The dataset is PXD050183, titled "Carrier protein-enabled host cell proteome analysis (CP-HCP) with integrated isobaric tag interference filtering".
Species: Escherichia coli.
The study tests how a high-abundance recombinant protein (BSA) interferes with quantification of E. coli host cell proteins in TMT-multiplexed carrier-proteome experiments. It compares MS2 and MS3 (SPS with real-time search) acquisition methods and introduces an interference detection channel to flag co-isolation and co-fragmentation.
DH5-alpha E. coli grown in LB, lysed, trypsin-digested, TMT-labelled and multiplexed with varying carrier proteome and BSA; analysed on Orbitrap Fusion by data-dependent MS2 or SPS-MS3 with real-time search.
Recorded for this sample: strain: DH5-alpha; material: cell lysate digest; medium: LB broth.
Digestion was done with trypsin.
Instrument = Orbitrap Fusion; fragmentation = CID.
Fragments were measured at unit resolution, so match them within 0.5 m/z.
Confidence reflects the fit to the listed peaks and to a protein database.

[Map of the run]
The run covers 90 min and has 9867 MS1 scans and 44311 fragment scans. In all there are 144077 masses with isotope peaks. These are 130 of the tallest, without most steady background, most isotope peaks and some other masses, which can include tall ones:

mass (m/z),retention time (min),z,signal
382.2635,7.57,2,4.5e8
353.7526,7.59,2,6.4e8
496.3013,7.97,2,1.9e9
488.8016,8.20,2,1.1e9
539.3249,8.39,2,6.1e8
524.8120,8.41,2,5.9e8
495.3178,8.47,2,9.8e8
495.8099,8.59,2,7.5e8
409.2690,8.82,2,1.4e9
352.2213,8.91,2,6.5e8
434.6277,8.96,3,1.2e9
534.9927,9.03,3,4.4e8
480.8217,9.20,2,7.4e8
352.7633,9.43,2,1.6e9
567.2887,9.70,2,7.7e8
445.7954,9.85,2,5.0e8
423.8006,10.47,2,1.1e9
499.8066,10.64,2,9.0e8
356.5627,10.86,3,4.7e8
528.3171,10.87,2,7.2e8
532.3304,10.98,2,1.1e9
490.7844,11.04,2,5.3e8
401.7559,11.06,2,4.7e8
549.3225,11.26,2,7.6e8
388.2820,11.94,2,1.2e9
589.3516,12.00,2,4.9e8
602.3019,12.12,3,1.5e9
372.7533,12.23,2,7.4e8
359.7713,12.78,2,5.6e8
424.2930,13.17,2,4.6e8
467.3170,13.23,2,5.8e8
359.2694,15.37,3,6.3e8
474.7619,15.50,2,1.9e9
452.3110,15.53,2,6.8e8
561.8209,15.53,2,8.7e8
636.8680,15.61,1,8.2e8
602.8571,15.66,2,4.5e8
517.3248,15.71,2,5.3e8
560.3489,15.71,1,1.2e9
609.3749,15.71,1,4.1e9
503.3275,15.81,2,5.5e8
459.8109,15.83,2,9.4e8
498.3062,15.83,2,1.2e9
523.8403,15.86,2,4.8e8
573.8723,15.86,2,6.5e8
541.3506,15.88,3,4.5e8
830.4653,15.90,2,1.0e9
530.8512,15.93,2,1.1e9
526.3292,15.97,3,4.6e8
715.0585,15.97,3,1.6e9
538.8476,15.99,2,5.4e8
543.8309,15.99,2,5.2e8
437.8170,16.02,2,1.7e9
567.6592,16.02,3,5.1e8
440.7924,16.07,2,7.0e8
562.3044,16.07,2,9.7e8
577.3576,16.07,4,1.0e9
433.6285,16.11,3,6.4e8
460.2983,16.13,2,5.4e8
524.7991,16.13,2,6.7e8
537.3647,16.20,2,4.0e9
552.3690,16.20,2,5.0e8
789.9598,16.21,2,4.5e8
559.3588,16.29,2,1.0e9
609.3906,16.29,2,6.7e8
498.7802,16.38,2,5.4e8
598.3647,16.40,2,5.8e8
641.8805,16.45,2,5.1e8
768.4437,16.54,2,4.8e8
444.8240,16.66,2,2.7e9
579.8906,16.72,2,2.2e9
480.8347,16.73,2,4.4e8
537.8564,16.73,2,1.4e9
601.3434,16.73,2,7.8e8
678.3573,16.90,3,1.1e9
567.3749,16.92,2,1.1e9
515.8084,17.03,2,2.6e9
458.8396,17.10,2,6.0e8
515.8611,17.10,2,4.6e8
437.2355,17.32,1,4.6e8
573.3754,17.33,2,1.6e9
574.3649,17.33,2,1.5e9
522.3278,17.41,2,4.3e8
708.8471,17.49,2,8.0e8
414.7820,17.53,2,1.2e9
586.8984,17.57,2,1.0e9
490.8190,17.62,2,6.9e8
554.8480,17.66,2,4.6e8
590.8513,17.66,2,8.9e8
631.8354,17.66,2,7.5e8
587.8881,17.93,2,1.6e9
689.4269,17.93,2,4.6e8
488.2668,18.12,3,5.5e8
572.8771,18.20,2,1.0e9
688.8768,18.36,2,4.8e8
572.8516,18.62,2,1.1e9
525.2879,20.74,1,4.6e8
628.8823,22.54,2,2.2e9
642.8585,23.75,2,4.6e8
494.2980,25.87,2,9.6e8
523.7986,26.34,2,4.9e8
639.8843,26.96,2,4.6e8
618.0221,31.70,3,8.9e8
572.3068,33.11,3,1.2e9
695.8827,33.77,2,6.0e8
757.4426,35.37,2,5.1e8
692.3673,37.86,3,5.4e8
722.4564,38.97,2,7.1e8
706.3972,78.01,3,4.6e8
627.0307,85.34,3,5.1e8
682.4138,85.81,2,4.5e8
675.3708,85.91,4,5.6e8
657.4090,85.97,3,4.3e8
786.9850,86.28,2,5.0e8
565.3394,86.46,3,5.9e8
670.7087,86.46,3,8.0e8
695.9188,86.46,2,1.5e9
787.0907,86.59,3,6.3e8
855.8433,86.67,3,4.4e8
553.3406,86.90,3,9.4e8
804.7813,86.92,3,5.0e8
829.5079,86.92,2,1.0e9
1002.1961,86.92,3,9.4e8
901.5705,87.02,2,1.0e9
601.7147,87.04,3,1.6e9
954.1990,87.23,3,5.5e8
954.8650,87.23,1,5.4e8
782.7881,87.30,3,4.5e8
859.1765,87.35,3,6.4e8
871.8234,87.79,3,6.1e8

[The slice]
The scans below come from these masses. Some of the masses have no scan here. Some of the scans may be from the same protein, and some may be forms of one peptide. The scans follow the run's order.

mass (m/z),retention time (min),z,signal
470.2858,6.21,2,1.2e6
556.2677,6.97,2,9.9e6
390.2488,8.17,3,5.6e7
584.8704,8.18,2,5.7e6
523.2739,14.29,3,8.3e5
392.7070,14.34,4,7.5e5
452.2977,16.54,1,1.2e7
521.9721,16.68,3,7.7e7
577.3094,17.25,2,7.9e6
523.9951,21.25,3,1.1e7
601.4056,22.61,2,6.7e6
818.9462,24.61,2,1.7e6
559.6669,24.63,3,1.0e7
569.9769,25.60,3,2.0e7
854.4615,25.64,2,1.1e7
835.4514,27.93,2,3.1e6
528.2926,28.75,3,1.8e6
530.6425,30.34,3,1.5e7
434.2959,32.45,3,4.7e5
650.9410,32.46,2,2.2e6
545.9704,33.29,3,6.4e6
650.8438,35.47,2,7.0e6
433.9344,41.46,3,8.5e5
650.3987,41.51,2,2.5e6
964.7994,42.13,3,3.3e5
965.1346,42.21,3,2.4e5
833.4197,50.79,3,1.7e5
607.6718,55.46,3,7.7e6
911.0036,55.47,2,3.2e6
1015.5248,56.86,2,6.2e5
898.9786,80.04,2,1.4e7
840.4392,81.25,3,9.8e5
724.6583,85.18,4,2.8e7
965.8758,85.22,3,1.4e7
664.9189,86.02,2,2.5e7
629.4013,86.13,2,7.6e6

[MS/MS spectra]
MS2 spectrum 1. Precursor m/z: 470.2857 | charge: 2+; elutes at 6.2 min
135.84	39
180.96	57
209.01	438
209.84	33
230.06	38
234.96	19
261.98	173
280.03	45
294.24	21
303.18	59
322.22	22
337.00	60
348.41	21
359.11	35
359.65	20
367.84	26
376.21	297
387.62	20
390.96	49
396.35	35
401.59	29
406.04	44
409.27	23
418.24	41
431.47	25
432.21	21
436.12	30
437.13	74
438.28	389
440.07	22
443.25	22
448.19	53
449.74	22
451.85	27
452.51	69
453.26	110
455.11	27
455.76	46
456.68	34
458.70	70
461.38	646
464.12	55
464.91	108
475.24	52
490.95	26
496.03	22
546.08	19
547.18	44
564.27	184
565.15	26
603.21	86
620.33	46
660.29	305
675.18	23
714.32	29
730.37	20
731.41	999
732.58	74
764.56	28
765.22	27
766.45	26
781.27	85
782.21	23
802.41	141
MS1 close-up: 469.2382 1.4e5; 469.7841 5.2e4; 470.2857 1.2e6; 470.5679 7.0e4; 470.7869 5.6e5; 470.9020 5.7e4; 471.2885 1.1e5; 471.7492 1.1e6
Fragment matches: 376.21 [y1 +K[TMT6plex]], 475.24 [y2 +V], 603.21 [y3 +Q], 660.29 [y4 +G], 731.41 [y5 +A], 802.41 [y6 +A], 209.01 [b2 +HA], 280.03 [b3 +A], 337.00 [b4 +G], 564.27 [b6 +QV], 714.32 [y5-17], 261.98 [b3-18], 448.19 [b5-17], 547.18 [b6-17], 180.96 [a2], 437.13 [a5], 461.38 [p-18^2], 565.15 [b6 M+1], 732.58 [y5 M+1]
Best hit: HAAGQVK[TMT6plex] - near certain

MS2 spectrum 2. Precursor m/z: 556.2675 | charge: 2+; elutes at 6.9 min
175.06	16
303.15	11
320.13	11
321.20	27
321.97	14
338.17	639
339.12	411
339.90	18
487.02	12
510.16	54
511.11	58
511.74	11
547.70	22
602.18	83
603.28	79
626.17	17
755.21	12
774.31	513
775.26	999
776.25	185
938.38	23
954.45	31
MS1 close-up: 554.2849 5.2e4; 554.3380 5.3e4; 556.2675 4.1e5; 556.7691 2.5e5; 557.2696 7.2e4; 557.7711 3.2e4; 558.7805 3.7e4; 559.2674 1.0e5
Fragment matches: 175.06 [y1 +R], 338.17 [y2 +Y], 510.16 [y4 +GD], 602.18 [b3 +[TMT6plex]-QED], 774.31 [b5 +GD], 320.13 [y2-18], 321.20 [y2-17]
Best hit: [TMT6plex]-QEDGDYR - near certain

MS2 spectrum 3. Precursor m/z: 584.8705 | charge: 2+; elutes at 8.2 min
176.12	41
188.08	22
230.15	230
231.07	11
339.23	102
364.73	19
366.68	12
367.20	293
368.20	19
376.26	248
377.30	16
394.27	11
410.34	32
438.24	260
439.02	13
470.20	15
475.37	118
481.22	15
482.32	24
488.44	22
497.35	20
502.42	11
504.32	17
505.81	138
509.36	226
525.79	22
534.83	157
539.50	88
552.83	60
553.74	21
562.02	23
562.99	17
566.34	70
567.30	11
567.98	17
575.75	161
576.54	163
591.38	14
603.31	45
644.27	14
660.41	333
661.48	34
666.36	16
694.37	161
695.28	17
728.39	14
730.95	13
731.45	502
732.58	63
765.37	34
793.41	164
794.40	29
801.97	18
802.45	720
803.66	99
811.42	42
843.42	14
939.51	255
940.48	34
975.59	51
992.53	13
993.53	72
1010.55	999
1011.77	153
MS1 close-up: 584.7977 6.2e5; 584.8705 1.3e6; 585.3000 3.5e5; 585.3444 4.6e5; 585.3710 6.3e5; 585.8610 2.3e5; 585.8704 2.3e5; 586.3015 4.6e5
Compared with scan 1, the neutral mass is about 229.17 Da heavier. Shared peaks include that scan's y1, y2, y3, y4, y5 and y6. Moved by the same mass: that scan's b2 to 438.24, b3 to 509.36, b4 to 566.34, b6 to 793.41.
Fragment matches: 376.26 [y1 +K[TMT6plex]], 475.37 [y2 +V], 603.31 [y3 +Q], 660.41 [y4 +G], 731.45 [y5 +A], 802.45 [y6 +A], 367.20 [b1 +[TMT6plex]-H], 438.24 [b2 +A], 509.36 [b3 +A], 566.34 [b4 +G], 694.37 [b5 +Q], 793.41 [b6 +V], 339.23 [a1], 410.34 [a2], 765.37 [a6], 575.75 [p-18^2], 368.20 [b1 M+1], 377.30 [y1 M+1], 567.30 [b4 M+1], 661.48 [y4 M+1], 695.28 [b5 M+1], 732.58 [y5 M+1], 794.40 [b6 M+1]
Best hit: [TMT6plex]-HAAGQVK[TMT6plex] - near certain

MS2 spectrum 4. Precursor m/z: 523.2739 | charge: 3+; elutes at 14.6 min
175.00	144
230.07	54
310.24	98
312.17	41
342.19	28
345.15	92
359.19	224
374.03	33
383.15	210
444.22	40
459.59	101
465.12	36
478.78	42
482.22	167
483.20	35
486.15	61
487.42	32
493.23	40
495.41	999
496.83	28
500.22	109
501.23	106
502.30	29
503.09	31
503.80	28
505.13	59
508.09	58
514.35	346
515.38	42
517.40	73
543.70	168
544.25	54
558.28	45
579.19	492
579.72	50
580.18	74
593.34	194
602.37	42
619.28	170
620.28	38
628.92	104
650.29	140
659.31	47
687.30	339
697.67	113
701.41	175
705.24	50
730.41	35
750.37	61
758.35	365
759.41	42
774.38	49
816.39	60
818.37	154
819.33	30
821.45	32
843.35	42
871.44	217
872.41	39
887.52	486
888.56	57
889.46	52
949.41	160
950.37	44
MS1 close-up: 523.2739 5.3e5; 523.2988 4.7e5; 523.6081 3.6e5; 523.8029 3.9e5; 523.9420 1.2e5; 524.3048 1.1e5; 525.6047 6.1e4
Fragment matches: 175.00 [y1 +R], 312.17 [y2 +H], 383.15 [y3 +A], 482.22 [y4 +V], 619.28 [y5 +H], 310.24 [y5^2], 750.37 [y6 +M], 821.45 [y7 +A], 459.59 [y8^2 +P], 495.41 [y9^2 +A], 579.19 [b3 +[TMT6plex]-YAD], 650.29 [b4 +A], 818.37 [b6 +PA], 949.41 [b7 +M], 593.34 [b9^2 +HV], 628.92 [b10^2 +A], 697.67 [b11^2 +H], 543.70 [b8^2 or y10-18^2], 483.20 [y4 M+1], 620.28 [y5 M+1], 819.33 [b6 M+1], 950.37 [b7 M+1]
Best hit: [TMT6plex]-YADAPAMHVAHR - near certain

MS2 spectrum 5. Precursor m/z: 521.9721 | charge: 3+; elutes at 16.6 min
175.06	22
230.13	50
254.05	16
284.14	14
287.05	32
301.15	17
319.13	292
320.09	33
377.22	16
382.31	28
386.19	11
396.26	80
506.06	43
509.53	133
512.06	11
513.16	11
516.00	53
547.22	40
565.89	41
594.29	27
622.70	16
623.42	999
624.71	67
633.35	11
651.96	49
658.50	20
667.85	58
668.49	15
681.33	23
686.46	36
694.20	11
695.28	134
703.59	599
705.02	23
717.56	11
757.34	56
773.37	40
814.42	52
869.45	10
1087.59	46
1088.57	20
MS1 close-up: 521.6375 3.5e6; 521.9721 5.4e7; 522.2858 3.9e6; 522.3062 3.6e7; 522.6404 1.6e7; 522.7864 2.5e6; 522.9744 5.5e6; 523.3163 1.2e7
Fragment matches: 175.06 [y1 +R], 319.13 [y3 +GS], 547.22 [y5 +ID], 773.37 [y7 +PE], 594.29 [y9^2 +GK[TMT6plex]], 377.22 [b1 +[TMT6plex]-F], 396.26 [b3^2 +GK[TMT6plex]], 509.53 [b5^2 +PE], 623.42 [b7^2 +ID], 651.96 [b8^2 +G], 695.28 [b9^2 +S], 686.46 [b9-18^2], 516.00 [p-18^3]
Best hit: [TMT6plex]-FGK[TMT6plex]PEIDGSR - near certain

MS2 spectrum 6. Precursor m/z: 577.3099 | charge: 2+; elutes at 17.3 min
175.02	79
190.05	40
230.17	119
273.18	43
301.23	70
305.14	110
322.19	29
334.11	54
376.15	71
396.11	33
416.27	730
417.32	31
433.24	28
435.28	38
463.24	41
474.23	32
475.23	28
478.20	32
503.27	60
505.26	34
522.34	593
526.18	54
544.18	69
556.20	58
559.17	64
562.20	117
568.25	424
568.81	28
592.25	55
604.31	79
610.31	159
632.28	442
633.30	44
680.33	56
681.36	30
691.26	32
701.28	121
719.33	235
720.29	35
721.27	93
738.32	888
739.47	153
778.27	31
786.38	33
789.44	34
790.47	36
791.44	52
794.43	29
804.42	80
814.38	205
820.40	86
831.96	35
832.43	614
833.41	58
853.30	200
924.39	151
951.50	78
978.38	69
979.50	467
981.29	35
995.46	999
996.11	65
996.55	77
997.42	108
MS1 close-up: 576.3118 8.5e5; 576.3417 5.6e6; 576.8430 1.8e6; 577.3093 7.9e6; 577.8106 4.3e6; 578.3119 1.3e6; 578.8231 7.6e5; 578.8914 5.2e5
Fragment matches: 175.02 [y1 +R], 322.19 [y2 +F], 435.28 [y3 +L], 522.34 [y4 +S], 738.32 [y6 +SE], 853.30 [y7 +D], 301.23 [b1 +[TMT6plex]-A], 416.27 [b2 +D], 503.27 [b3 +S], 632.28 [b4 +E], 719.33 [b5 +S], 832.43 [b6 +L], 979.50 [b7 +F], 305.14 [y2-17], 505.26 [y4-17], 721.27 [y6-17], 701.28 [b5-18], 814.38 [b6-18], 273.18 [a1], 604.31 [a4], 804.42 [a6], 951.50 [a7], 568.25 [p-18^2], 739.47 [y6 M+1], 833.41 [b6 M+1]
Best hit: [TMT6plex]-ADSESLFR - near certain

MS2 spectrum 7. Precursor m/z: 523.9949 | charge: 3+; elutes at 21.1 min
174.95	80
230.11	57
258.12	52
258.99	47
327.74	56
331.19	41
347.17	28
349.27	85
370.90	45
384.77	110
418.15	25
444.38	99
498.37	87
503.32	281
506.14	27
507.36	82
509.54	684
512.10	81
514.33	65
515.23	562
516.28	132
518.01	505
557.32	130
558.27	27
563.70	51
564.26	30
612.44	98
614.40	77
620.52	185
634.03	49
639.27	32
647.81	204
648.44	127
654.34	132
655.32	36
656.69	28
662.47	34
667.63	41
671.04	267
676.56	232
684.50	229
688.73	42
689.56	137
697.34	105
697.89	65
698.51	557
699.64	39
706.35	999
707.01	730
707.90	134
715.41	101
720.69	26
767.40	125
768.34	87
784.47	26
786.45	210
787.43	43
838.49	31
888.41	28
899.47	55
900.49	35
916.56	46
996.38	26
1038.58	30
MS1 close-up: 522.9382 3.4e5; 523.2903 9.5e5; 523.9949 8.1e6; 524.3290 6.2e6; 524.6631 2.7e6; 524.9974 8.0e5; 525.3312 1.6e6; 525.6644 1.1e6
Fragment matches: 174.95 [y1 +R], 347.17 [y3 +AT], 418.15 [y4 +A], 515.23 [y5 +P], 784.47 [y7 +LR], 507.36 [y10^2 +GTA], 563.70 [y11^2 +L], 620.52 [y12^2 +L], 331.19 [b1 +[TMT6plex]-T], 444.38 [b2 +L], 557.32 [b3 +L], 614.40 [b4 +G], 715.41 [b5 +T], 786.45 [b6 +A], 899.47 [b7 +L], 612.44 [b10^2 +RPA], 647.81 [b11^2 +A], 698.51 [b12^2 +T], 654.34 [y6-17], 767.40 [y7-17], 838.49 [y8-17], 697.34 [b5-18], 384.77 [b6-18^2], 1038.58 [b8-17], 689.56 [b12-18^2], 498.37 [y10-18^2 or y5-17], 518.01 [p-18^3], 516.28 [y5 M+1], 558.27 [b3 M+1], 655.32 [y6-17 M+1], 787.43 [b6 M+1], 900.49 [b7 M+1]
Best hit: [TMT6plex]-TLLGTALRPAATR - near certain

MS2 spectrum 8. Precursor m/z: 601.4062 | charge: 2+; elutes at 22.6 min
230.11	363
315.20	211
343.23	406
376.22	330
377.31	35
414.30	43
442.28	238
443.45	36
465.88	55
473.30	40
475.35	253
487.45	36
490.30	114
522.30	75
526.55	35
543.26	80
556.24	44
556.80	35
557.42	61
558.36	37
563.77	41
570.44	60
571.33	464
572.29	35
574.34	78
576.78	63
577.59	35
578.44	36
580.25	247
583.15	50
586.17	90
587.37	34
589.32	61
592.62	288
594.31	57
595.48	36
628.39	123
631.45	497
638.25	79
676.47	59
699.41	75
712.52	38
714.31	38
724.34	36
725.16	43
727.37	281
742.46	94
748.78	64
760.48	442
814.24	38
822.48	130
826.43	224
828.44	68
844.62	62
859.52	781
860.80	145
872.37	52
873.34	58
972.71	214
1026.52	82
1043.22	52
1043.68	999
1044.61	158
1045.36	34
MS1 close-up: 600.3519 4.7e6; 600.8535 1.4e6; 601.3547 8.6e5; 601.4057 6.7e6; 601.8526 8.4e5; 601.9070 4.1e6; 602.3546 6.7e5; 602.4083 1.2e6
Fragment matches: 376.22 [y1 +K[TMT6plex]], 475.35 [y2 +V], 574.34 [y3 +V], 631.45 [y4 +G], 760.48 [y5 +E], 859.52 [y6 +V], 343.23 [b1 +[TMT6plex]-I], 442.28 [b2 +V], 571.33 [b3 +E], 628.39 [b4 +G], 727.37 [b5 +V], 826.43 [b6 +V], 557.42 [y3-17], 742.46 [y5-18], 315.20 [a1], 414.30 [a2], 543.26 [a3], 699.41 [a5], 592.62 [p-18^2], 377.31 [y1 M+1], 443.45 [b2 M+1], 572.29 [b3 M+1]
Best hit: [TMT6plex]-IVEGVVK[TMT6plex] - near certain

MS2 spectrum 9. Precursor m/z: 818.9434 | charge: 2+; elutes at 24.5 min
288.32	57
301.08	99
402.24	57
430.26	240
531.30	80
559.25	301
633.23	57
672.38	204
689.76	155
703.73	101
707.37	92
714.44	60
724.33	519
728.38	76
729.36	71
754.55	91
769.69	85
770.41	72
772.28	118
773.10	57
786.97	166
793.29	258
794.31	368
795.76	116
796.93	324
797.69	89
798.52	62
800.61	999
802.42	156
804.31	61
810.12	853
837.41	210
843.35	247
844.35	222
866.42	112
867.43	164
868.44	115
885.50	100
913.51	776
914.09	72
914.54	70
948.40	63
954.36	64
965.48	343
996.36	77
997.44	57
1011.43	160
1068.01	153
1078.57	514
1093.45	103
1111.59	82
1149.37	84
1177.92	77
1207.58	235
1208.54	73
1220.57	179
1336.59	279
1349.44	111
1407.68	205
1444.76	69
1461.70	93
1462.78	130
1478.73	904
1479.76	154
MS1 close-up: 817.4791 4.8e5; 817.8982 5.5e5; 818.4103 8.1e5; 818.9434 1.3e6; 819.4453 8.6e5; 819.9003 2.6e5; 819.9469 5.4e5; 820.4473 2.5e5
Fragment matches: 724.33 [y6], 837.41 [y7 +L], 965.48 [y8 +Q], 1078.57 [y9 +L], 1207.58 [y10 +E], 1336.59 [y11 +E], 301.08 [b1 +[TMT6plex]-A], 430.26 [b2 +E], 559.25 [b3 +E], 672.38 [b4 +L], 913.51 [b6 +QL], 1111.59 [b8 +PT], 1462.78 [b11 +STY], 707.37 [y6-17], 948.40 [y8-17], 1444.76 [b11-18], 402.24 [a2], 531.30 [a3], 885.50 [a6], 810.12 [p-18^2], 1208.54 [y10 M+1]
Best hit: [TMT6plex]-AEELQLPTSTYR - near certain

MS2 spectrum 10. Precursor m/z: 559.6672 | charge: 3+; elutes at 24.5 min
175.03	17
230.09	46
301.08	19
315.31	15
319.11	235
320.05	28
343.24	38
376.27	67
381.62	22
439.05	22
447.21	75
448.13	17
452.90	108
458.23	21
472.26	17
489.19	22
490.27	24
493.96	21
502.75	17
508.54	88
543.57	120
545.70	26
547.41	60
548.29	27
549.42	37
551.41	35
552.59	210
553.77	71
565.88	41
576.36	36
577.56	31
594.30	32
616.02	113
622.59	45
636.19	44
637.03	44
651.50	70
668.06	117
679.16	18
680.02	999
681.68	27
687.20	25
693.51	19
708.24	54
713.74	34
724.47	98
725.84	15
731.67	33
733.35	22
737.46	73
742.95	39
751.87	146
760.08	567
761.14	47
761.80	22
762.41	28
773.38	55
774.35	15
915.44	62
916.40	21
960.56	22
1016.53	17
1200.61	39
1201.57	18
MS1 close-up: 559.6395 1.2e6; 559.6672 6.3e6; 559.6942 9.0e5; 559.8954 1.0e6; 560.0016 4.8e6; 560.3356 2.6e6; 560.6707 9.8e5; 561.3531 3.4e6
Relative to scan 5, this peptide measures about 113.09 Da heavier. Shared peaks include scan 5's y3, y7 and y9^2. Moved by the same mass, divided by the ion's charge: scan 5's b1 to 490.27 (b2 here), b3^2 to 452.90 (b4^2 here), b7^2 to 680.02 (b8^2 here), b9^2 to 751.87 (b10^2 here).
Fragment matches: 319.11 [y3 +GSR], 773.38 [y7], 594.30 [y9^2 +GK[TMT6plex]], 668.06 [y10^2 +F], 343.24 [b1 +[TMT6plex]-L], 490.27 [b2 +F], 452.90 [b4^2 +GK[TMT6plex]], 622.59 [b7^2 +PEI], 680.02 [b8^2 +D], 751.87 [b10^2 +GS], 774.35 [y7 M+1]
Best hit: [TMT6plex]-LFGK[TMT6plex]PEIDGSR - near certain

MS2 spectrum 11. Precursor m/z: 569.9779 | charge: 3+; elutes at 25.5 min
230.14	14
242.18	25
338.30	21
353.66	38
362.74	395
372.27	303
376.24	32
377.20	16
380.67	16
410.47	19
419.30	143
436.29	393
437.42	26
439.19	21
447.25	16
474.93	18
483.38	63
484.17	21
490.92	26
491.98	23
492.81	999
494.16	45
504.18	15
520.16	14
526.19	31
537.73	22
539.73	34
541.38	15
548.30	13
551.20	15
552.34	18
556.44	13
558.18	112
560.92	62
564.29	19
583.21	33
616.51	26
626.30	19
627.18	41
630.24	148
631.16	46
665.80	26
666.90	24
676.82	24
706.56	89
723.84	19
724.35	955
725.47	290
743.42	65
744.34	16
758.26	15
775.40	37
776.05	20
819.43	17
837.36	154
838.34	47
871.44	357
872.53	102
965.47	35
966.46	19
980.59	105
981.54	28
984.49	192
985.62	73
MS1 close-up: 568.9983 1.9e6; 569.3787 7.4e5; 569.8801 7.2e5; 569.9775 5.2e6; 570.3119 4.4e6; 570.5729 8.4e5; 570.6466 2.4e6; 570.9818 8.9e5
Relative to scan 9, this peptide measures about 71.04 Da heavier. The peaks in common include that scan's y6, y7 and y8. Shifted by that mass: that scan's b1 to 372.27 (b2 here), b3 to 630.24 (b4 here), b4 to 743.42 (b5 here), b6 to 984.49 (b7 here).
Fragment matches: 439.19 [y3 +TYR], 526.19 [y4 +S], 627.18 [y5 +T], 724.35 [y6 +P], 362.74 [y6^2], 837.36 [y7 +L], 419.30 [y7^2], 965.47 [y8 +Q], 539.73 [y9^2 +L], 372.27 [b2 +[TMT6plex]-AA], 630.24 [b4 +EE], 743.42 [b5 +L], 871.44 [b6 +Q], 436.29 [b6^2], 984.49 [b7 +L], 492.81 [b7^2], 353.66 [y6-18^2], 676.82 [b11-18^2], 631.16 [b4 M+1], 725.47 [y6 M+1], 744.34 [b5 M+1], 838.34 [y7 M+1], 872.53 [b6 M+1], 985.62 [b7 M+1]
Best hit: [TMT6plex]-AAEELQLPTSTYR - near certain

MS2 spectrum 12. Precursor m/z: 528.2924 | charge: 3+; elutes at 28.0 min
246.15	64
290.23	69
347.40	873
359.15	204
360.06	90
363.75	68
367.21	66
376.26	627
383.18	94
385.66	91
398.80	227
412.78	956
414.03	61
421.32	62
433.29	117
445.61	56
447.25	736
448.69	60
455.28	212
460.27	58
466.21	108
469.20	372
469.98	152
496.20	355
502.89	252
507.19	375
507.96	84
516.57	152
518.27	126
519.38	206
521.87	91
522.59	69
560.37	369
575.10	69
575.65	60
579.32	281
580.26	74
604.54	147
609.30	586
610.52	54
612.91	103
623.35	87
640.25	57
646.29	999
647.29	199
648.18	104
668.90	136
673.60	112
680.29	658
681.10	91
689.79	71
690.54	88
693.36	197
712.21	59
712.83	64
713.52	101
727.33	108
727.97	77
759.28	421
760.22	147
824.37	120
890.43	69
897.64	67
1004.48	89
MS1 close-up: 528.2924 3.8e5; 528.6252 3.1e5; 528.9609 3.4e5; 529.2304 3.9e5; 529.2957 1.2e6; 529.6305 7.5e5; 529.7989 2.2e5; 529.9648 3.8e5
Fragment matches: 359.15 [y3 +ALR], 646.29 [y6 +DGD], 759.28 [y7 +L], 890.43 [y8 +M], 445.61 [y8^2], 1004.48 [y9 +N], 502.89 [y9^2], 609.30 [y11^2 +VI], 367.21 [b1 +[TMT6plex]-H], 466.21 [b2 +V], 579.32 [b3 +I], 290.23 [b3^2], 693.36 [b4 +N], 347.40 [b4^2], 824.37 [b5 +M], 412.78 [b5^2], 469.20 [b6^2 +L], 612.91 [b9^2 +DGD], 460.27 [b6-18^2], 518.27 [b7-17^2 or b7-18^2], 580.26 [b3 M+1], 647.29 [y6 M+1], 760.22 [y7 M+1]
Best hit: [TMT6plex]-HVINMLDGDALR - near certain

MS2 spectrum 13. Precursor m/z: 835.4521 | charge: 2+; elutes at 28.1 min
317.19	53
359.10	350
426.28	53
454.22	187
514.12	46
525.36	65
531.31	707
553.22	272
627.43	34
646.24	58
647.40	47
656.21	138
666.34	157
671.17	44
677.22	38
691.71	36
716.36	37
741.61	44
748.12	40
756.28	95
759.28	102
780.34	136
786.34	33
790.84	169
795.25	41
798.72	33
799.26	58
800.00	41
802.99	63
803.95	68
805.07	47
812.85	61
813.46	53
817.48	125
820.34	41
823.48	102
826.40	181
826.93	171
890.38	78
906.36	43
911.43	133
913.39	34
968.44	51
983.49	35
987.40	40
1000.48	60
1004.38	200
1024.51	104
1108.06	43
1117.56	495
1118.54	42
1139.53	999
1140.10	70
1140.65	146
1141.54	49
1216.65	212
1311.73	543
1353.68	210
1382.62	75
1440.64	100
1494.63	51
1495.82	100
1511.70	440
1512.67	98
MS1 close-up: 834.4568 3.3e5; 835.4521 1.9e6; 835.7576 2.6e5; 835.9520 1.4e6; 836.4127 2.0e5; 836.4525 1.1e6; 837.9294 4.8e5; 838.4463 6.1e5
Against scan 12, the neutral mass is about 87.03 Da heavier. The peaks in common include scan 12's y3, y6, y7, y8 and y9. Moved by the same mass: scan 12's b1 to 454.22 (b2 here), b2 to 553.22 (b3 here), b3 to 666.34 (b4 here), b4 to 780.34 (b5 here), b5 to 911.43 (b6 here).
Fragment matches: 359.10 [y3 +ALR], 531.31 [y5 +GD], 646.24 [y6 +D], 759.28 [y7 +L], 890.38 [y8 +M], 1004.38 [y9 +N], 1117.56 [y10 +I], 1216.65 [y11 +V], 1353.68 [y12 +H], 677.22 [y12^2], 317.19 [b1 +[TMT6plex]-S], 454.22 [b2 +H], 553.22 [b3 +V], 666.34 [b4 +I], 780.34 [b5 +N], 911.43 [b6 +M], 1024.51 [b7 +L], 1139.53 [b8 +D], 1311.73 [b10 +GD], 656.21 [b10^2], 1382.62 [b11 +A], 1495.82 [b12 +L], 514.12 [y5-17], 987.40 [y9-17], 426.28 [a2], 525.36 [a3], 826.40 [p-18^2], 1118.54 [y10 M+1]
Best hit: [TMT6plex]-SHVINMLDGDALR - near certain

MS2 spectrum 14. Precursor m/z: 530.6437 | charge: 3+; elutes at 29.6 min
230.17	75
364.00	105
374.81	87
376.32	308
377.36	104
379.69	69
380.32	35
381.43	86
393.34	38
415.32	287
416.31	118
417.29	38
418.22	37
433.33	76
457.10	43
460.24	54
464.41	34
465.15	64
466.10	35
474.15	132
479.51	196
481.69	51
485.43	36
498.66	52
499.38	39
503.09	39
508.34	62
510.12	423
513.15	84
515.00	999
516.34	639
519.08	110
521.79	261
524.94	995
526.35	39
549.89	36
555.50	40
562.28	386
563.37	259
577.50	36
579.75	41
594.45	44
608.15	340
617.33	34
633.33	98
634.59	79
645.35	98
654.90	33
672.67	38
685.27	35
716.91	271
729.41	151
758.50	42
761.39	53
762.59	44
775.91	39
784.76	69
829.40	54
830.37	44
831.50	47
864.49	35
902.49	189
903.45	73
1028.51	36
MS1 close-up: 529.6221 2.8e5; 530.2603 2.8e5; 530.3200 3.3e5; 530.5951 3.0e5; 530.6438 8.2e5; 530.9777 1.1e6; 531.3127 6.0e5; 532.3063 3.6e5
Fragment matches: 376.32 [y1 +K[TMT6plex]], 562.28 [y2 +W], 633.33 [y3 +A], 761.39 [y4 +Q], 381.43 [y4^2], 645.35 [b4], 758.50 [b5 +L], 379.69 [b5^2], 829.40 [b6 +A], 415.32 [b6^2], 479.51 [b7^2 +Q], 1028.51 [b8 +A], 515.00 [b8^2], 608.15 [b9^2 +W], 524.94 [p-18^3], 377.36 [y1 M+1]
Best hit: [TMT6plex]-SAEQLAQAWK[TMT6plex] - near certain

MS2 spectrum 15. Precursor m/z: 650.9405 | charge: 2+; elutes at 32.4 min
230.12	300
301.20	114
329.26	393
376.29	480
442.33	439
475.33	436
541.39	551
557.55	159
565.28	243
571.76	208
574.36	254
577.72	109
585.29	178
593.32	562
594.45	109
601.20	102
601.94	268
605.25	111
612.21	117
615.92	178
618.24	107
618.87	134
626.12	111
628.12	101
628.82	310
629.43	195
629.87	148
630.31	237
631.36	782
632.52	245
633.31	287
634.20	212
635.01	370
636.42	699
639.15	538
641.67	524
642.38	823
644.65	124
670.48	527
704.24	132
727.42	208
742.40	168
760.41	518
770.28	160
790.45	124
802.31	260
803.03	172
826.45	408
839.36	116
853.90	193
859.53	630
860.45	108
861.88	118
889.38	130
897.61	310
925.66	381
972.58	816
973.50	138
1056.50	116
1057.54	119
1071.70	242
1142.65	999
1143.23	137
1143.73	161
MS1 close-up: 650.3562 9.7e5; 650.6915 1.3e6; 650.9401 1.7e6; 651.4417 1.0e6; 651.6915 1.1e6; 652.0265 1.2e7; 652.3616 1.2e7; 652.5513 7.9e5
Compared with scan 8, the neutral mass is about 99.07 Da heavier. Recurring here: that scan's y1, y2, y3, y4, y5 and y6. Shifted by that mass: scan 8's b1 to 442.33 (b2 here), b2 to 541.39 (b3 here), b3 to 670.48 (b4 here), b4 to 727.42 (b5 here), b5 to 826.45 (b6 here).
Fragment matches: 376.29 [y1 +K[TMT6plex]], 475.33 [y2 +V], 574.36 [y3 +V], 631.36 [y4 +G], 760.41 [y5 +E], 859.53 [y6 +V], 972.58 [y7 +I], 329.26 [b1 +[TMT6plex]-V], 442.33 [b2 +I], 541.39 [b3 +V], 670.48 [b4 +E], 727.42 [b5 +G], 826.45 [b6 +V], 925.66 [b7 +V], 301.20 [a1], 641.67 [p-18^2], 632.52 [y4 M+1], 860.45 [y6 M+1], 973.50 [y7 M+1]
Best hit: [TMT6plex]-VIVEGVVK[TMT6plex] - near certain

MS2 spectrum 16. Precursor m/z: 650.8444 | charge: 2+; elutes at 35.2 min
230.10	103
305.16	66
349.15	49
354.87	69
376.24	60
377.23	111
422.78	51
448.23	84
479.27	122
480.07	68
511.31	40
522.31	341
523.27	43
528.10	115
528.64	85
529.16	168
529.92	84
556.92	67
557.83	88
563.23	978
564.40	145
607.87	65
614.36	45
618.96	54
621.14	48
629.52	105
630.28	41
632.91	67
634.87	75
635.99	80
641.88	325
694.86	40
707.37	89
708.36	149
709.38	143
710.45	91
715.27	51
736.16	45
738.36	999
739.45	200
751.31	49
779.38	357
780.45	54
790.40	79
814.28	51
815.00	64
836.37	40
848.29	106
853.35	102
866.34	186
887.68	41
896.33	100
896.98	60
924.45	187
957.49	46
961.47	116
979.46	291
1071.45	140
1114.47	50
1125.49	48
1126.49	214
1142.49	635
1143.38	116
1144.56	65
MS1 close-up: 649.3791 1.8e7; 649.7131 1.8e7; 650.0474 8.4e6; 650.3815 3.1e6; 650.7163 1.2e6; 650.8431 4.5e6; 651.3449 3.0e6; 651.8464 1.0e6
Relative to scan 6, the neutral mass is about 147.07 Da heavier. The peaks in common include scan 6's y4, y6 and y7. Shifted by that mass: scan 6's b1 to 448.23 (b2 here), b2 to 563.23 (b3 here), b4 to 779.38 (b5 here), b5 to 866.34 (b6 here), b6 to 979.46 (b7 here).
Fragment matches: 522.31 [y4], 738.36 [y6 +SE], 853.35 [y7 +D], 924.45 [y8 +A], 377.23 [b1 +[TMT6plex]-F], 448.23 [b2 +A], 563.23 [b3 +D], 779.38 [b5 +SE], 866.34 [b6 +S], 979.46 [b7 +L], 1126.49 [b8 +F], 305.16 [y2-17], 836.37 [y7-17], 848.29 [b6-18], 961.47 [b7-18], 349.15 [a1], 751.31 [a5], 641.88 [p-18^2], 523.27 [y4 M+1], 564.40 [b3 M+1], 739.45 [y6 M+1], 780.45 [b5 M+1]
Best hit: [TMT6plex]-FADSESLFR - near certain

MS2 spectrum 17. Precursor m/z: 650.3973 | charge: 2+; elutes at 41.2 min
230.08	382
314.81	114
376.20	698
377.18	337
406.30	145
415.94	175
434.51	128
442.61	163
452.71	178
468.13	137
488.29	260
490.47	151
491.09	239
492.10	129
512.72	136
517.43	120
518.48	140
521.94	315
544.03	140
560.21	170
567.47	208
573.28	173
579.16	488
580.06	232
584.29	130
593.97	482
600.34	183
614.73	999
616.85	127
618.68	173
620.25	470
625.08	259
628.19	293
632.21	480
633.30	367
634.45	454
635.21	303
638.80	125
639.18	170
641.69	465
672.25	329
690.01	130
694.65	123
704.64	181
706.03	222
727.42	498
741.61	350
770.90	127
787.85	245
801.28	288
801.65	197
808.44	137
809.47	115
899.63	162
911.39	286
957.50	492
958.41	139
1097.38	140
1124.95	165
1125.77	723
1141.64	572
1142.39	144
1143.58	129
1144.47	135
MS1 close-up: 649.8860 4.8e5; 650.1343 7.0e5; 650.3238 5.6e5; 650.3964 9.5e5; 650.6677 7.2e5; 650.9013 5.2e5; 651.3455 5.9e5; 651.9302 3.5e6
Fragment matches: 573.28 [y5], 672.25 [y6 +V], 801.28 [y7 +E], 957.50 [y9 +GV], 628.19 [b4], 727.42 [b5 +V], 911.39 [b7 +IA], 1125.77 [b9 +VD], 600.34 [a4], 641.69 [p-18^2], 958.41 [y9 M+1]
Best hit: [TMT6plex]-LGVEVIAVDR - near certain

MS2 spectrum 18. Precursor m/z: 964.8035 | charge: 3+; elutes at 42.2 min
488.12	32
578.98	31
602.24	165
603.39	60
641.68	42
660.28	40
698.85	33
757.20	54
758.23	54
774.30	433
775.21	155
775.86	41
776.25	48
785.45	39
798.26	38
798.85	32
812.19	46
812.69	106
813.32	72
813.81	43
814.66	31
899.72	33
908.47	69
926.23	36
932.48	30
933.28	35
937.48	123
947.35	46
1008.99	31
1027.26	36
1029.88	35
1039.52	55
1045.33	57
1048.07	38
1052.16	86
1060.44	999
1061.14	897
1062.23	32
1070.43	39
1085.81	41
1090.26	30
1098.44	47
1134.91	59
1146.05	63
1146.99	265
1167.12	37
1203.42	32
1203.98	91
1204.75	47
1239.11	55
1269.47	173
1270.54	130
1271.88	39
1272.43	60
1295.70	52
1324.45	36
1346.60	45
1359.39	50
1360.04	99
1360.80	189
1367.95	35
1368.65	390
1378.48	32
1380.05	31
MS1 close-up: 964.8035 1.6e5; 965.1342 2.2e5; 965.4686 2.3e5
Fragment matches: 488.12 [y4], 785.45 [y7 +SPL], 1269.47 [y11], 1060.44 [y17^2], 1146.05 [y19^2 +GD], 1203.98 [y20^2 +D], 602.24 [b3 +[TMT6plex]-QED], 774.30 [b5 +GD], 937.48 [b6 +Y], 812.69 [b11^2], 1146.99 [b17^2], 1360.04 [b21^2], 603.39 [b3 M+1], 775.21 [b5 M+1], 1270.54 [y11 M+1]
Best hit: [TMT6plex]-QEDGDYRESWQPQQMSPLALER - very likely

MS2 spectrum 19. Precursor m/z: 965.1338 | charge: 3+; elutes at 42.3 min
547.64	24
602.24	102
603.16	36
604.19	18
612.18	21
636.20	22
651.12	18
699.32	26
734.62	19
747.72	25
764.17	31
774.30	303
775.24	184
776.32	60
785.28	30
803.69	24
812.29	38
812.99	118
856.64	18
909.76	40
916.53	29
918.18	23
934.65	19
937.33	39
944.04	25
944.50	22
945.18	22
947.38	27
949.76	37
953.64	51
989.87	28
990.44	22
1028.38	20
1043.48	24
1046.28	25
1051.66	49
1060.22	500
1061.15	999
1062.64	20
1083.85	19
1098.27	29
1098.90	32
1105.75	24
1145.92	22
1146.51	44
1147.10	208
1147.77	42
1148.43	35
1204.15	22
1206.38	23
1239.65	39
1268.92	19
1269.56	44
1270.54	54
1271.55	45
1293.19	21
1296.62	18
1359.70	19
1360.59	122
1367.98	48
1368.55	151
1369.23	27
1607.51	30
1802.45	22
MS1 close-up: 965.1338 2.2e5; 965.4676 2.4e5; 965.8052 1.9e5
Fragment matches: 785.28 [y7], 916.53 [y8 +M], 1269.56 [y11 +PQQ], 699.32 [y12^2 +Q], 1060.22 [y17^2], 1145.92 [y19^2 +GD], 602.24 [b3 +[TMT6plex]-QED], 774.30 [b5 +GD], 937.33 [b6 +Y], 812.29 [b11^2], 603.16 [b3 M+1], 775.24 [b5 M+1]
Best hit: [TMT6plex]-QEDGDYRESWQPQQMSPLALER at M+1 - toss-up; alternatively [TMT6plex]-QEDGDYRESWQPQQ[Deamidated]MSPLALER - long shot; alternatively [TMT6plex]-QEDGDYRESWQ[Deamidated]PQQMSPLALER - long shot; alternatively [TMT6plex]-QEDGDYRESWQPQ[Deamidated]QMSPLALER - long shot

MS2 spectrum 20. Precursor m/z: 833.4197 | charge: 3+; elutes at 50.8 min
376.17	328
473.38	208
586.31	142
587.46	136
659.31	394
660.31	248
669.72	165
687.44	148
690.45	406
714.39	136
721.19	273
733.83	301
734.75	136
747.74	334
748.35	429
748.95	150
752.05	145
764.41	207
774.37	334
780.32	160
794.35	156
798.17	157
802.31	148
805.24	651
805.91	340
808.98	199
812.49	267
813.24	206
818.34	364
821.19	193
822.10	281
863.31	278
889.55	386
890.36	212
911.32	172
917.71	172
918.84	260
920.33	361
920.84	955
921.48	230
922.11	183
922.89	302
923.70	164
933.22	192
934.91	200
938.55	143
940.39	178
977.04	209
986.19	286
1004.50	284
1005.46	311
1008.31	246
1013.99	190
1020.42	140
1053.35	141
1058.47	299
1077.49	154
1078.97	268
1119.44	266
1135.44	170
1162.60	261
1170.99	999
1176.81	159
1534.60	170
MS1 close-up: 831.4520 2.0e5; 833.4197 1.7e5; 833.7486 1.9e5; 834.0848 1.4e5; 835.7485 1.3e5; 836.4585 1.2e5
Fragment matches: 376.17 [y1 +K[TMT6plex]], 473.38 [y2 +P], 659.31 [y3 +W], 774.37 [y4 +D], 1119.44 [y7 +DDD], 669.72 [y12^3], 1077.49 [y13^2 +F], 721.19 [b4], 690.45 [b7^2 +K[TMT6plex]WD], 748.35 [b8^2 +D], 805.24 [b9^2 +D], 863.31 [b10^2 +D], 920.84 [b11^2 +D], 911.32 [b11-18^2], 889.55 [y10^2 or y5]
Best hit: [TMT6plex]-DFNDK[TMT6plex]WDDDDDWPK[TMT6plex] - very likely

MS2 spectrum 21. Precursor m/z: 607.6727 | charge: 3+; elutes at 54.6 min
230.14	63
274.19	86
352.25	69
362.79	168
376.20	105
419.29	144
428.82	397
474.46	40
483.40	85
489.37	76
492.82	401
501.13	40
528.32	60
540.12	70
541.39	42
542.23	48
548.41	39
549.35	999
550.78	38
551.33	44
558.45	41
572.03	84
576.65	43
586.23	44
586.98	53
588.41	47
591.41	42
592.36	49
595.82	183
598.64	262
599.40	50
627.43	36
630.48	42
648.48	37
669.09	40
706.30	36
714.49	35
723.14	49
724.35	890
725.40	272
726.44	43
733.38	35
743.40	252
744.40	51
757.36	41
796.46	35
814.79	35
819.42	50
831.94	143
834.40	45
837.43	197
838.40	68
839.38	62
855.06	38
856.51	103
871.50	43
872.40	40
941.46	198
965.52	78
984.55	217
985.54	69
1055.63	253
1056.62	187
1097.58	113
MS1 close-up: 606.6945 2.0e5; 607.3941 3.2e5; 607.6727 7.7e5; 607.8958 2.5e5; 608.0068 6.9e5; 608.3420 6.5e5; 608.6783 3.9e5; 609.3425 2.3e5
Against scan 11, this peptide measures about 113.08 Da heavier. The peaks in common include scan 11's y5, y6, y6^2, y7, y7^2 and y8. Moved by the same mass, divided by the ion's charge: that scan's b4 to 743.40 (b5 here), b5 to 856.51 (b6 here), b6 to 984.55 (b7 here), b6^2 to 492.82 (b7^2 here), b7 to 1097.58 (b8 here).
Fragment matches: 627.43 [y5], 724.35 [y6 +P], 362.79 [y6^2], 837.43 [y7 +L], 419.29 [y7^2], 965.52 [y8 +Q], 483.40 [y8^2], 743.40 [b5], 856.51 [b6 +L], 428.82 [b6^2], 984.55 [b7 +Q], 492.82 [b7^2], 1097.58 [b8 +L], 549.35 [b8^2], 648.48 [b10^2 +PT], 706.30 [y6-18], 819.42 [y7-18], 744.40 [b5 M+1], 985.54 [b7 M+1]
Best hit: [TMT6plex]-LAAEELQLPTSTYR - very likely

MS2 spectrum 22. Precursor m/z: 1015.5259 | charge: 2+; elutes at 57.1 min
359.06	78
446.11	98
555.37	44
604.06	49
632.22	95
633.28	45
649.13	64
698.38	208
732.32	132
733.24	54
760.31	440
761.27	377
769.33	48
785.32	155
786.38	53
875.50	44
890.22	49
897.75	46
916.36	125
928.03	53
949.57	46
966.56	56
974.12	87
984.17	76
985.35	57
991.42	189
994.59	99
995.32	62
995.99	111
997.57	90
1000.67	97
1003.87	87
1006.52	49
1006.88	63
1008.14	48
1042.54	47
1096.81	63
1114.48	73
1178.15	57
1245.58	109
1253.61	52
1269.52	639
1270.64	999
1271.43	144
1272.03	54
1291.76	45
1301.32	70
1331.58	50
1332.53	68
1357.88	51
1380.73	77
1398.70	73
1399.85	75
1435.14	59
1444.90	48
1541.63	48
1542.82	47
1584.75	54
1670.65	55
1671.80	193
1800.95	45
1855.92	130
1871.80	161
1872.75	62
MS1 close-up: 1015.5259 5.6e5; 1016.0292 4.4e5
Fragment matches: 698.38 [y6], 785.32 [y7 +S], 916.36 [y8 +M], 1270.64 [y11 +PQQ[Deamidated]], 1398.70 [y12 +Q], 1584.75 [y13 +W], 1671.80 [y14 +S], 359.06 [b1 +[TMT6plex]-E], 446.11 [b2 +S], 632.22 [b3 +W], 760.31 [b4 +Q], 1114.48 [b7 +PQQ[Deamidated]], 1245.58 [b8 +M], 1332.53 [b9 +S], 1855.92 [b14], 1253.61 [y11-17], 1380.73 [y12-18], 732.32 [a4], 1006.52 [p-18^2], 633.28 [b3 M+1], 786.38 [y7 M+1], 1399.85 [y12 M+1]
Best hit: [TMT6plex]-ESWQPQQ[Deamidated]MSPLALER - very likely; alternatively [TMT6plex]-ESWQPQ[Deamidated]QMSPLALER - long shot

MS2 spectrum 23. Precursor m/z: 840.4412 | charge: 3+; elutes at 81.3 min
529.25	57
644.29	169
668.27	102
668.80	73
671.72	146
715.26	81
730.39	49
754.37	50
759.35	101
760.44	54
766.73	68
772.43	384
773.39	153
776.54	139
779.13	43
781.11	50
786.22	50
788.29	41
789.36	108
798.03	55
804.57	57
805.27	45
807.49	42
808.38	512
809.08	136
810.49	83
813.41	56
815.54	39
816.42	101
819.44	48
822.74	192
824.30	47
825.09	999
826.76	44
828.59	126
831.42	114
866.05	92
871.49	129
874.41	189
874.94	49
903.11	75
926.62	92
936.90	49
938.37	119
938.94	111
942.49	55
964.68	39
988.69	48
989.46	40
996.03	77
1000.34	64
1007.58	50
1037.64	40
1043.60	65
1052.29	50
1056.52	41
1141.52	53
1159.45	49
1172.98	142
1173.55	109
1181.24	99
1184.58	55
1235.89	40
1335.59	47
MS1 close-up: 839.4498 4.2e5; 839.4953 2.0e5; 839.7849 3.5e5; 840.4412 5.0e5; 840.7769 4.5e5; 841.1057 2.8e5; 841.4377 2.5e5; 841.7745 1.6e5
Fragment matches: 644.29 [y5], 715.26 [y6 +A], 772.43 [y7 +G], 871.49 [y8 +V], 942.49 [y9 +A], 1056.52 [y10 +N], 1184.58 [y11 +Q], 759.35 [b5], 1007.58 [b7 +TF], 1335.59 [b10 +DNV], 668.27 [b10^2], 789.36 [b12^2 +QN], 825.09 [b13^2 +A], 874.41 [b14^2 +V], 903.11 [b15^2 +G], 938.37 [b16^2 +A], 996.03 [b17^2 +D], 1172.98 [b20^2 +LQI], 754.37 [y7-18], 760.44 [b5 M+1], 773.39 [y7 M+1]
Best hit: [TMT6plex]-TSQNVTFDNVQNAVGADLQIR - very likely

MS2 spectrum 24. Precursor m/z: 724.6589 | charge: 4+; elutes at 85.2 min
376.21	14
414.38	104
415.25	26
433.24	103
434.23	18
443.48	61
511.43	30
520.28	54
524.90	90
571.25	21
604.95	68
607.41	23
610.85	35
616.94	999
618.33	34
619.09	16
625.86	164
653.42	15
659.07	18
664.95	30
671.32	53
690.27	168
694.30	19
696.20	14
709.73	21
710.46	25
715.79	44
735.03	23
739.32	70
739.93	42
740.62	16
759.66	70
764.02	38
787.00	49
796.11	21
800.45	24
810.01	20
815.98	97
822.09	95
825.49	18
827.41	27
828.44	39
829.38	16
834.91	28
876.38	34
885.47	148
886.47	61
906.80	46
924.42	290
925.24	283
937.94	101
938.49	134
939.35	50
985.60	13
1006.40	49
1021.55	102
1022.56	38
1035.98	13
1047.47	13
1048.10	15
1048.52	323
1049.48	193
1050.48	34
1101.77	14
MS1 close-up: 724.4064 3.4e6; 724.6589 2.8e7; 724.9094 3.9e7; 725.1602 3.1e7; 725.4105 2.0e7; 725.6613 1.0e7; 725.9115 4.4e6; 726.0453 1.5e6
Fragment matches: 433.24 [y2 +GK[TMT6plex]], 520.28 [y3 +S], 607.41 [y4 +S], 924.42 [y7 +VMS], 1021.55 [y8 +P], 739.32 [y10^2 +VK[TMT6plex]], 796.11 [y11^2 +I], 616.94 [y13^3 +PC[Carbamidomethyl]], 828.44 [b6], 885.47 [b7 +G], 1048.52 [b8 +Y], 938.49 [b13^2], 800.45 [a6], 690.27 [y15^3 or y9^2], 434.23 [y2 M+1], 829.38 [b6 M+1], 886.47 [b7 M+1], 1022.56 [y8 M+1], 1049.48 [b8 M+1]
Best hit: [TMT6plex]-EAVADIGYPC[Carbamidomethyl]IVK[TMT6plex]PVMSSSGK[TMT6plex] - near certain

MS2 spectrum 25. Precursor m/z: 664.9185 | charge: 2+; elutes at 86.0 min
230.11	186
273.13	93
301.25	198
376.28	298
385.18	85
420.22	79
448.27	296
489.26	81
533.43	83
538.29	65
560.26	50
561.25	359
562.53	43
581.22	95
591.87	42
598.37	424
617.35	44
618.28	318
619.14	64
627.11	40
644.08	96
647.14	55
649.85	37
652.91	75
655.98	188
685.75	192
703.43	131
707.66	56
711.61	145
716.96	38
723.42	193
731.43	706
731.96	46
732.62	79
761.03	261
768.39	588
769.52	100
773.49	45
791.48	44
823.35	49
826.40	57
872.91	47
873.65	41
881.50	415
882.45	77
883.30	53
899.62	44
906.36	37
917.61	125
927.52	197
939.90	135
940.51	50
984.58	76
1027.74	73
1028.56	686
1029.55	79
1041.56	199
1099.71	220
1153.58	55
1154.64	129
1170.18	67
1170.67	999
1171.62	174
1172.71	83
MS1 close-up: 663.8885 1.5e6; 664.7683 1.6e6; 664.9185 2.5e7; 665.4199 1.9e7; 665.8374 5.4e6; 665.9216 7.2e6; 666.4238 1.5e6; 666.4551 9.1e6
Fragment matches: 598.37 [y6], 768.39 [y8 +GL], 881.50 [y9 +L], 1028.56 [y10 +F], 301.25 [b1 +[TMT6plex]-A], 448.27 [b2 +F], 561.25 [b3 +L], 618.28 [b4 +G], 731.43 [b5 +L], 927.52 [b7 +PV], 984.58 [b8 +G], 1041.56 [b9 +G], 1154.64 [b10 +I], 581.22 [y6-17], 273.13 [a1], 420.22 [a2], 533.43 [a3], 703.43 [a5], 899.62 [a7], 385.18 [y4-17 or y8^2], 655.98 [p-18^2], 619.14 [b4 M+1], 769.52 [y8 M+1], 882.45 [y9 M+1], 1029.55 [y10 M+1]
Best hit: [TMT6plex]-AFLGLPVGGIR - near certain

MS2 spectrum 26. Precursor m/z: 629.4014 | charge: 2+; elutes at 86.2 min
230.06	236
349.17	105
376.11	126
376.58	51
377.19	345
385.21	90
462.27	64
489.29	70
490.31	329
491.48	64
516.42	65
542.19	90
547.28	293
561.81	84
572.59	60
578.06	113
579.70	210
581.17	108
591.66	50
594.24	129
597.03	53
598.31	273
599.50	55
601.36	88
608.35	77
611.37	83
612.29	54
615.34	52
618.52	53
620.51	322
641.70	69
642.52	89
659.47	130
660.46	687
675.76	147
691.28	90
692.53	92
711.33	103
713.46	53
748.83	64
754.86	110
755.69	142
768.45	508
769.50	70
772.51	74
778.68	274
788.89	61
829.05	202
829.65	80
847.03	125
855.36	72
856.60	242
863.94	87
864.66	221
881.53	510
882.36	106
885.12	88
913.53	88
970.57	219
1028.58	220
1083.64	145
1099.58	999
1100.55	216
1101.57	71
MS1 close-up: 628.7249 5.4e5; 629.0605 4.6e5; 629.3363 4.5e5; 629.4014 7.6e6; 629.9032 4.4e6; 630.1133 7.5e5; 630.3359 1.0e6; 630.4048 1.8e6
Compared with scan 25, this peptide measures about 71.03 Da lighter. Recurring here: that scan's y6, y8 and y9. Shifted by that mass: scan 25's b2 to 377.19 (b1 here), b3 to 490.31 (b2 here), b4 to 547.28 (b3 here), b5 to 660.46 (b4 here), b7 to 856.60 (b6 here).
Fragment matches: 598.31 [y6], 711.33 [y7 +L], 768.45 [y8 +G], 881.53 [y9 +L], 377.19 [b1 +[TMT6plex]-F], 490.31 [b2 +L], 547.28 [b3 +G], 660.46 [b4 +L], 856.60 [b6 +PV], 913.53 [b7 +G], 970.57 [b8 +G], 1083.64 [b9 +I], 349.17 [a1], 462.27 [a2], 385.21 [y4-17 or y8^2], 620.51 [p-18^2], 491.48 [b2 M+1], 599.50 [y6 M+1], 769.50 [y8 M+1], 882.36 [y9 M+1]
Best hit: [TMT6plex]-FLGLPVGGIR - near certain

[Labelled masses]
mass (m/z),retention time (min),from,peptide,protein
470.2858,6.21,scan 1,HAAGQVK[TMT6plex],purT
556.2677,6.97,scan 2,[TMT6plex]-QEDGDYR,purT
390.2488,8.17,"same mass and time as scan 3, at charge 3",[TMT6plex]-HAAGQVK[TMT6plex],purT
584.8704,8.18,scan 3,[TMT6plex]-HAAGQVK[TMT6plex],purT
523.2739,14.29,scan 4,[TMT6plex]-YADAPAMHVAHR,purT
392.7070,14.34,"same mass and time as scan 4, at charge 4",[TMT6plex]-YADAPAMHVAHR,purT
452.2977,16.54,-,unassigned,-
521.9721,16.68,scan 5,[TMT6plex]-FGK[TMT6plex]PEIDGSR,purT
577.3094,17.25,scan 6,[TMT6plex]-ADSESLFR,purT
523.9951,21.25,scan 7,[TMT6plex]-TLLGTALRPAATR,purT
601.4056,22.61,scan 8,[TMT6plex]-IVEGVVK[TMT6plex],purT
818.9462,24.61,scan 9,[TMT6plex]-AEELQLPTSTYR,purT
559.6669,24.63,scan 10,[TMT6plex]-LFGK[TMT6plex]PEIDGSR,purT
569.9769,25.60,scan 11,[TMT6plex]-AAEELQLPTSTYR,purT
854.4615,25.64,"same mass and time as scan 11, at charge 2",[TMT6plex]-AAEELQLPTSTYR,purT
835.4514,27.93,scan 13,[TMT6plex]-SHVINMLDGDALR,purT
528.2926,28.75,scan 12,[TMT6plex]-HVINMLDGDALR,purT
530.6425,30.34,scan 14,[TMT6plex]-SAEQLAQAWK[TMT6plex],purT
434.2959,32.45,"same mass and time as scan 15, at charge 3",[TMT6plex]-VIVEGVVK[TMT6plex],purT
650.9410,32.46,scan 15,[TMT6plex]-VIVEGVVK[TMT6plex],purT
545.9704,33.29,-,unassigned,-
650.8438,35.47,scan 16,[TMT6plex]-FADSESLFR,purT
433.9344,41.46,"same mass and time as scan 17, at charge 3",[TMT6plex]-LGVEVIAVDR,purT
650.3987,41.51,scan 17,[TMT6plex]-LGVEVIAVDR,purT
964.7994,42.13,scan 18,[TMT6plex]-QEDGDYRESWQPQQMSPLALER,purT
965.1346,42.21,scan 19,[TMT6plex]-QEDGDYRESWQPQQMSPLALER at M+1 (only a guess),"purT, if the peptide is right"
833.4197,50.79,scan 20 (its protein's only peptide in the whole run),[TMT6plex]-DFNDK[TMT6plex]WDDDDDWPK[TMT6plex],ypfN (rests on one peptide)
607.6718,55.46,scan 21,[TMT6plex]-LAAEELQLPTSTYR,purT
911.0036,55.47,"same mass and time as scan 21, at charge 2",[TMT6plex]-LAAEELQLPTSTYR,purT
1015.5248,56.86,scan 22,[TMT6plex]-ESWQPQQ[Deamidated]MSPLALER (site uncertain),purT
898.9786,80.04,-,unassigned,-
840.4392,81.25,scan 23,[TMT6plex]-TSQNVTFDNVQNAVGADLQIR,purT
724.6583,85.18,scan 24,[TMT6plex]-EAVADIGYPC[Carbamidomethyl]IVK[TMT6plex]PVMSSSGK[TMT6plex],purT
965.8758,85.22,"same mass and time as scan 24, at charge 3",[TMT6plex]-EAVADIGYPC[Carbamidomethyl]IVK[TMT6plex]PVMSSSGK[TMT6plex],purT
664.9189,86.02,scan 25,[TMT6plex]-AFLGLPVGGIR,purT
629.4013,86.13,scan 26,[TMT6plex]-FLGLPVGGIR,purT

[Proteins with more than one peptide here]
- Scans 1, 2, 3, 4, 5, 6, 7, 8, 9, 10, 11, 12, 13, 14, 15, 16, 17, 18, 21, 22, 23, 24, 25 and 26: 23 peptides of Formate-dependent phosphoribosylglycinamide formyltransferase (purT, P33221). These scans cover residues 2-14, 34-68, 120-163, 170-179, 192-199, 225-246, 306-316, 331-362 and 383-389 of its 392 residues. Scan 19 may belong here too.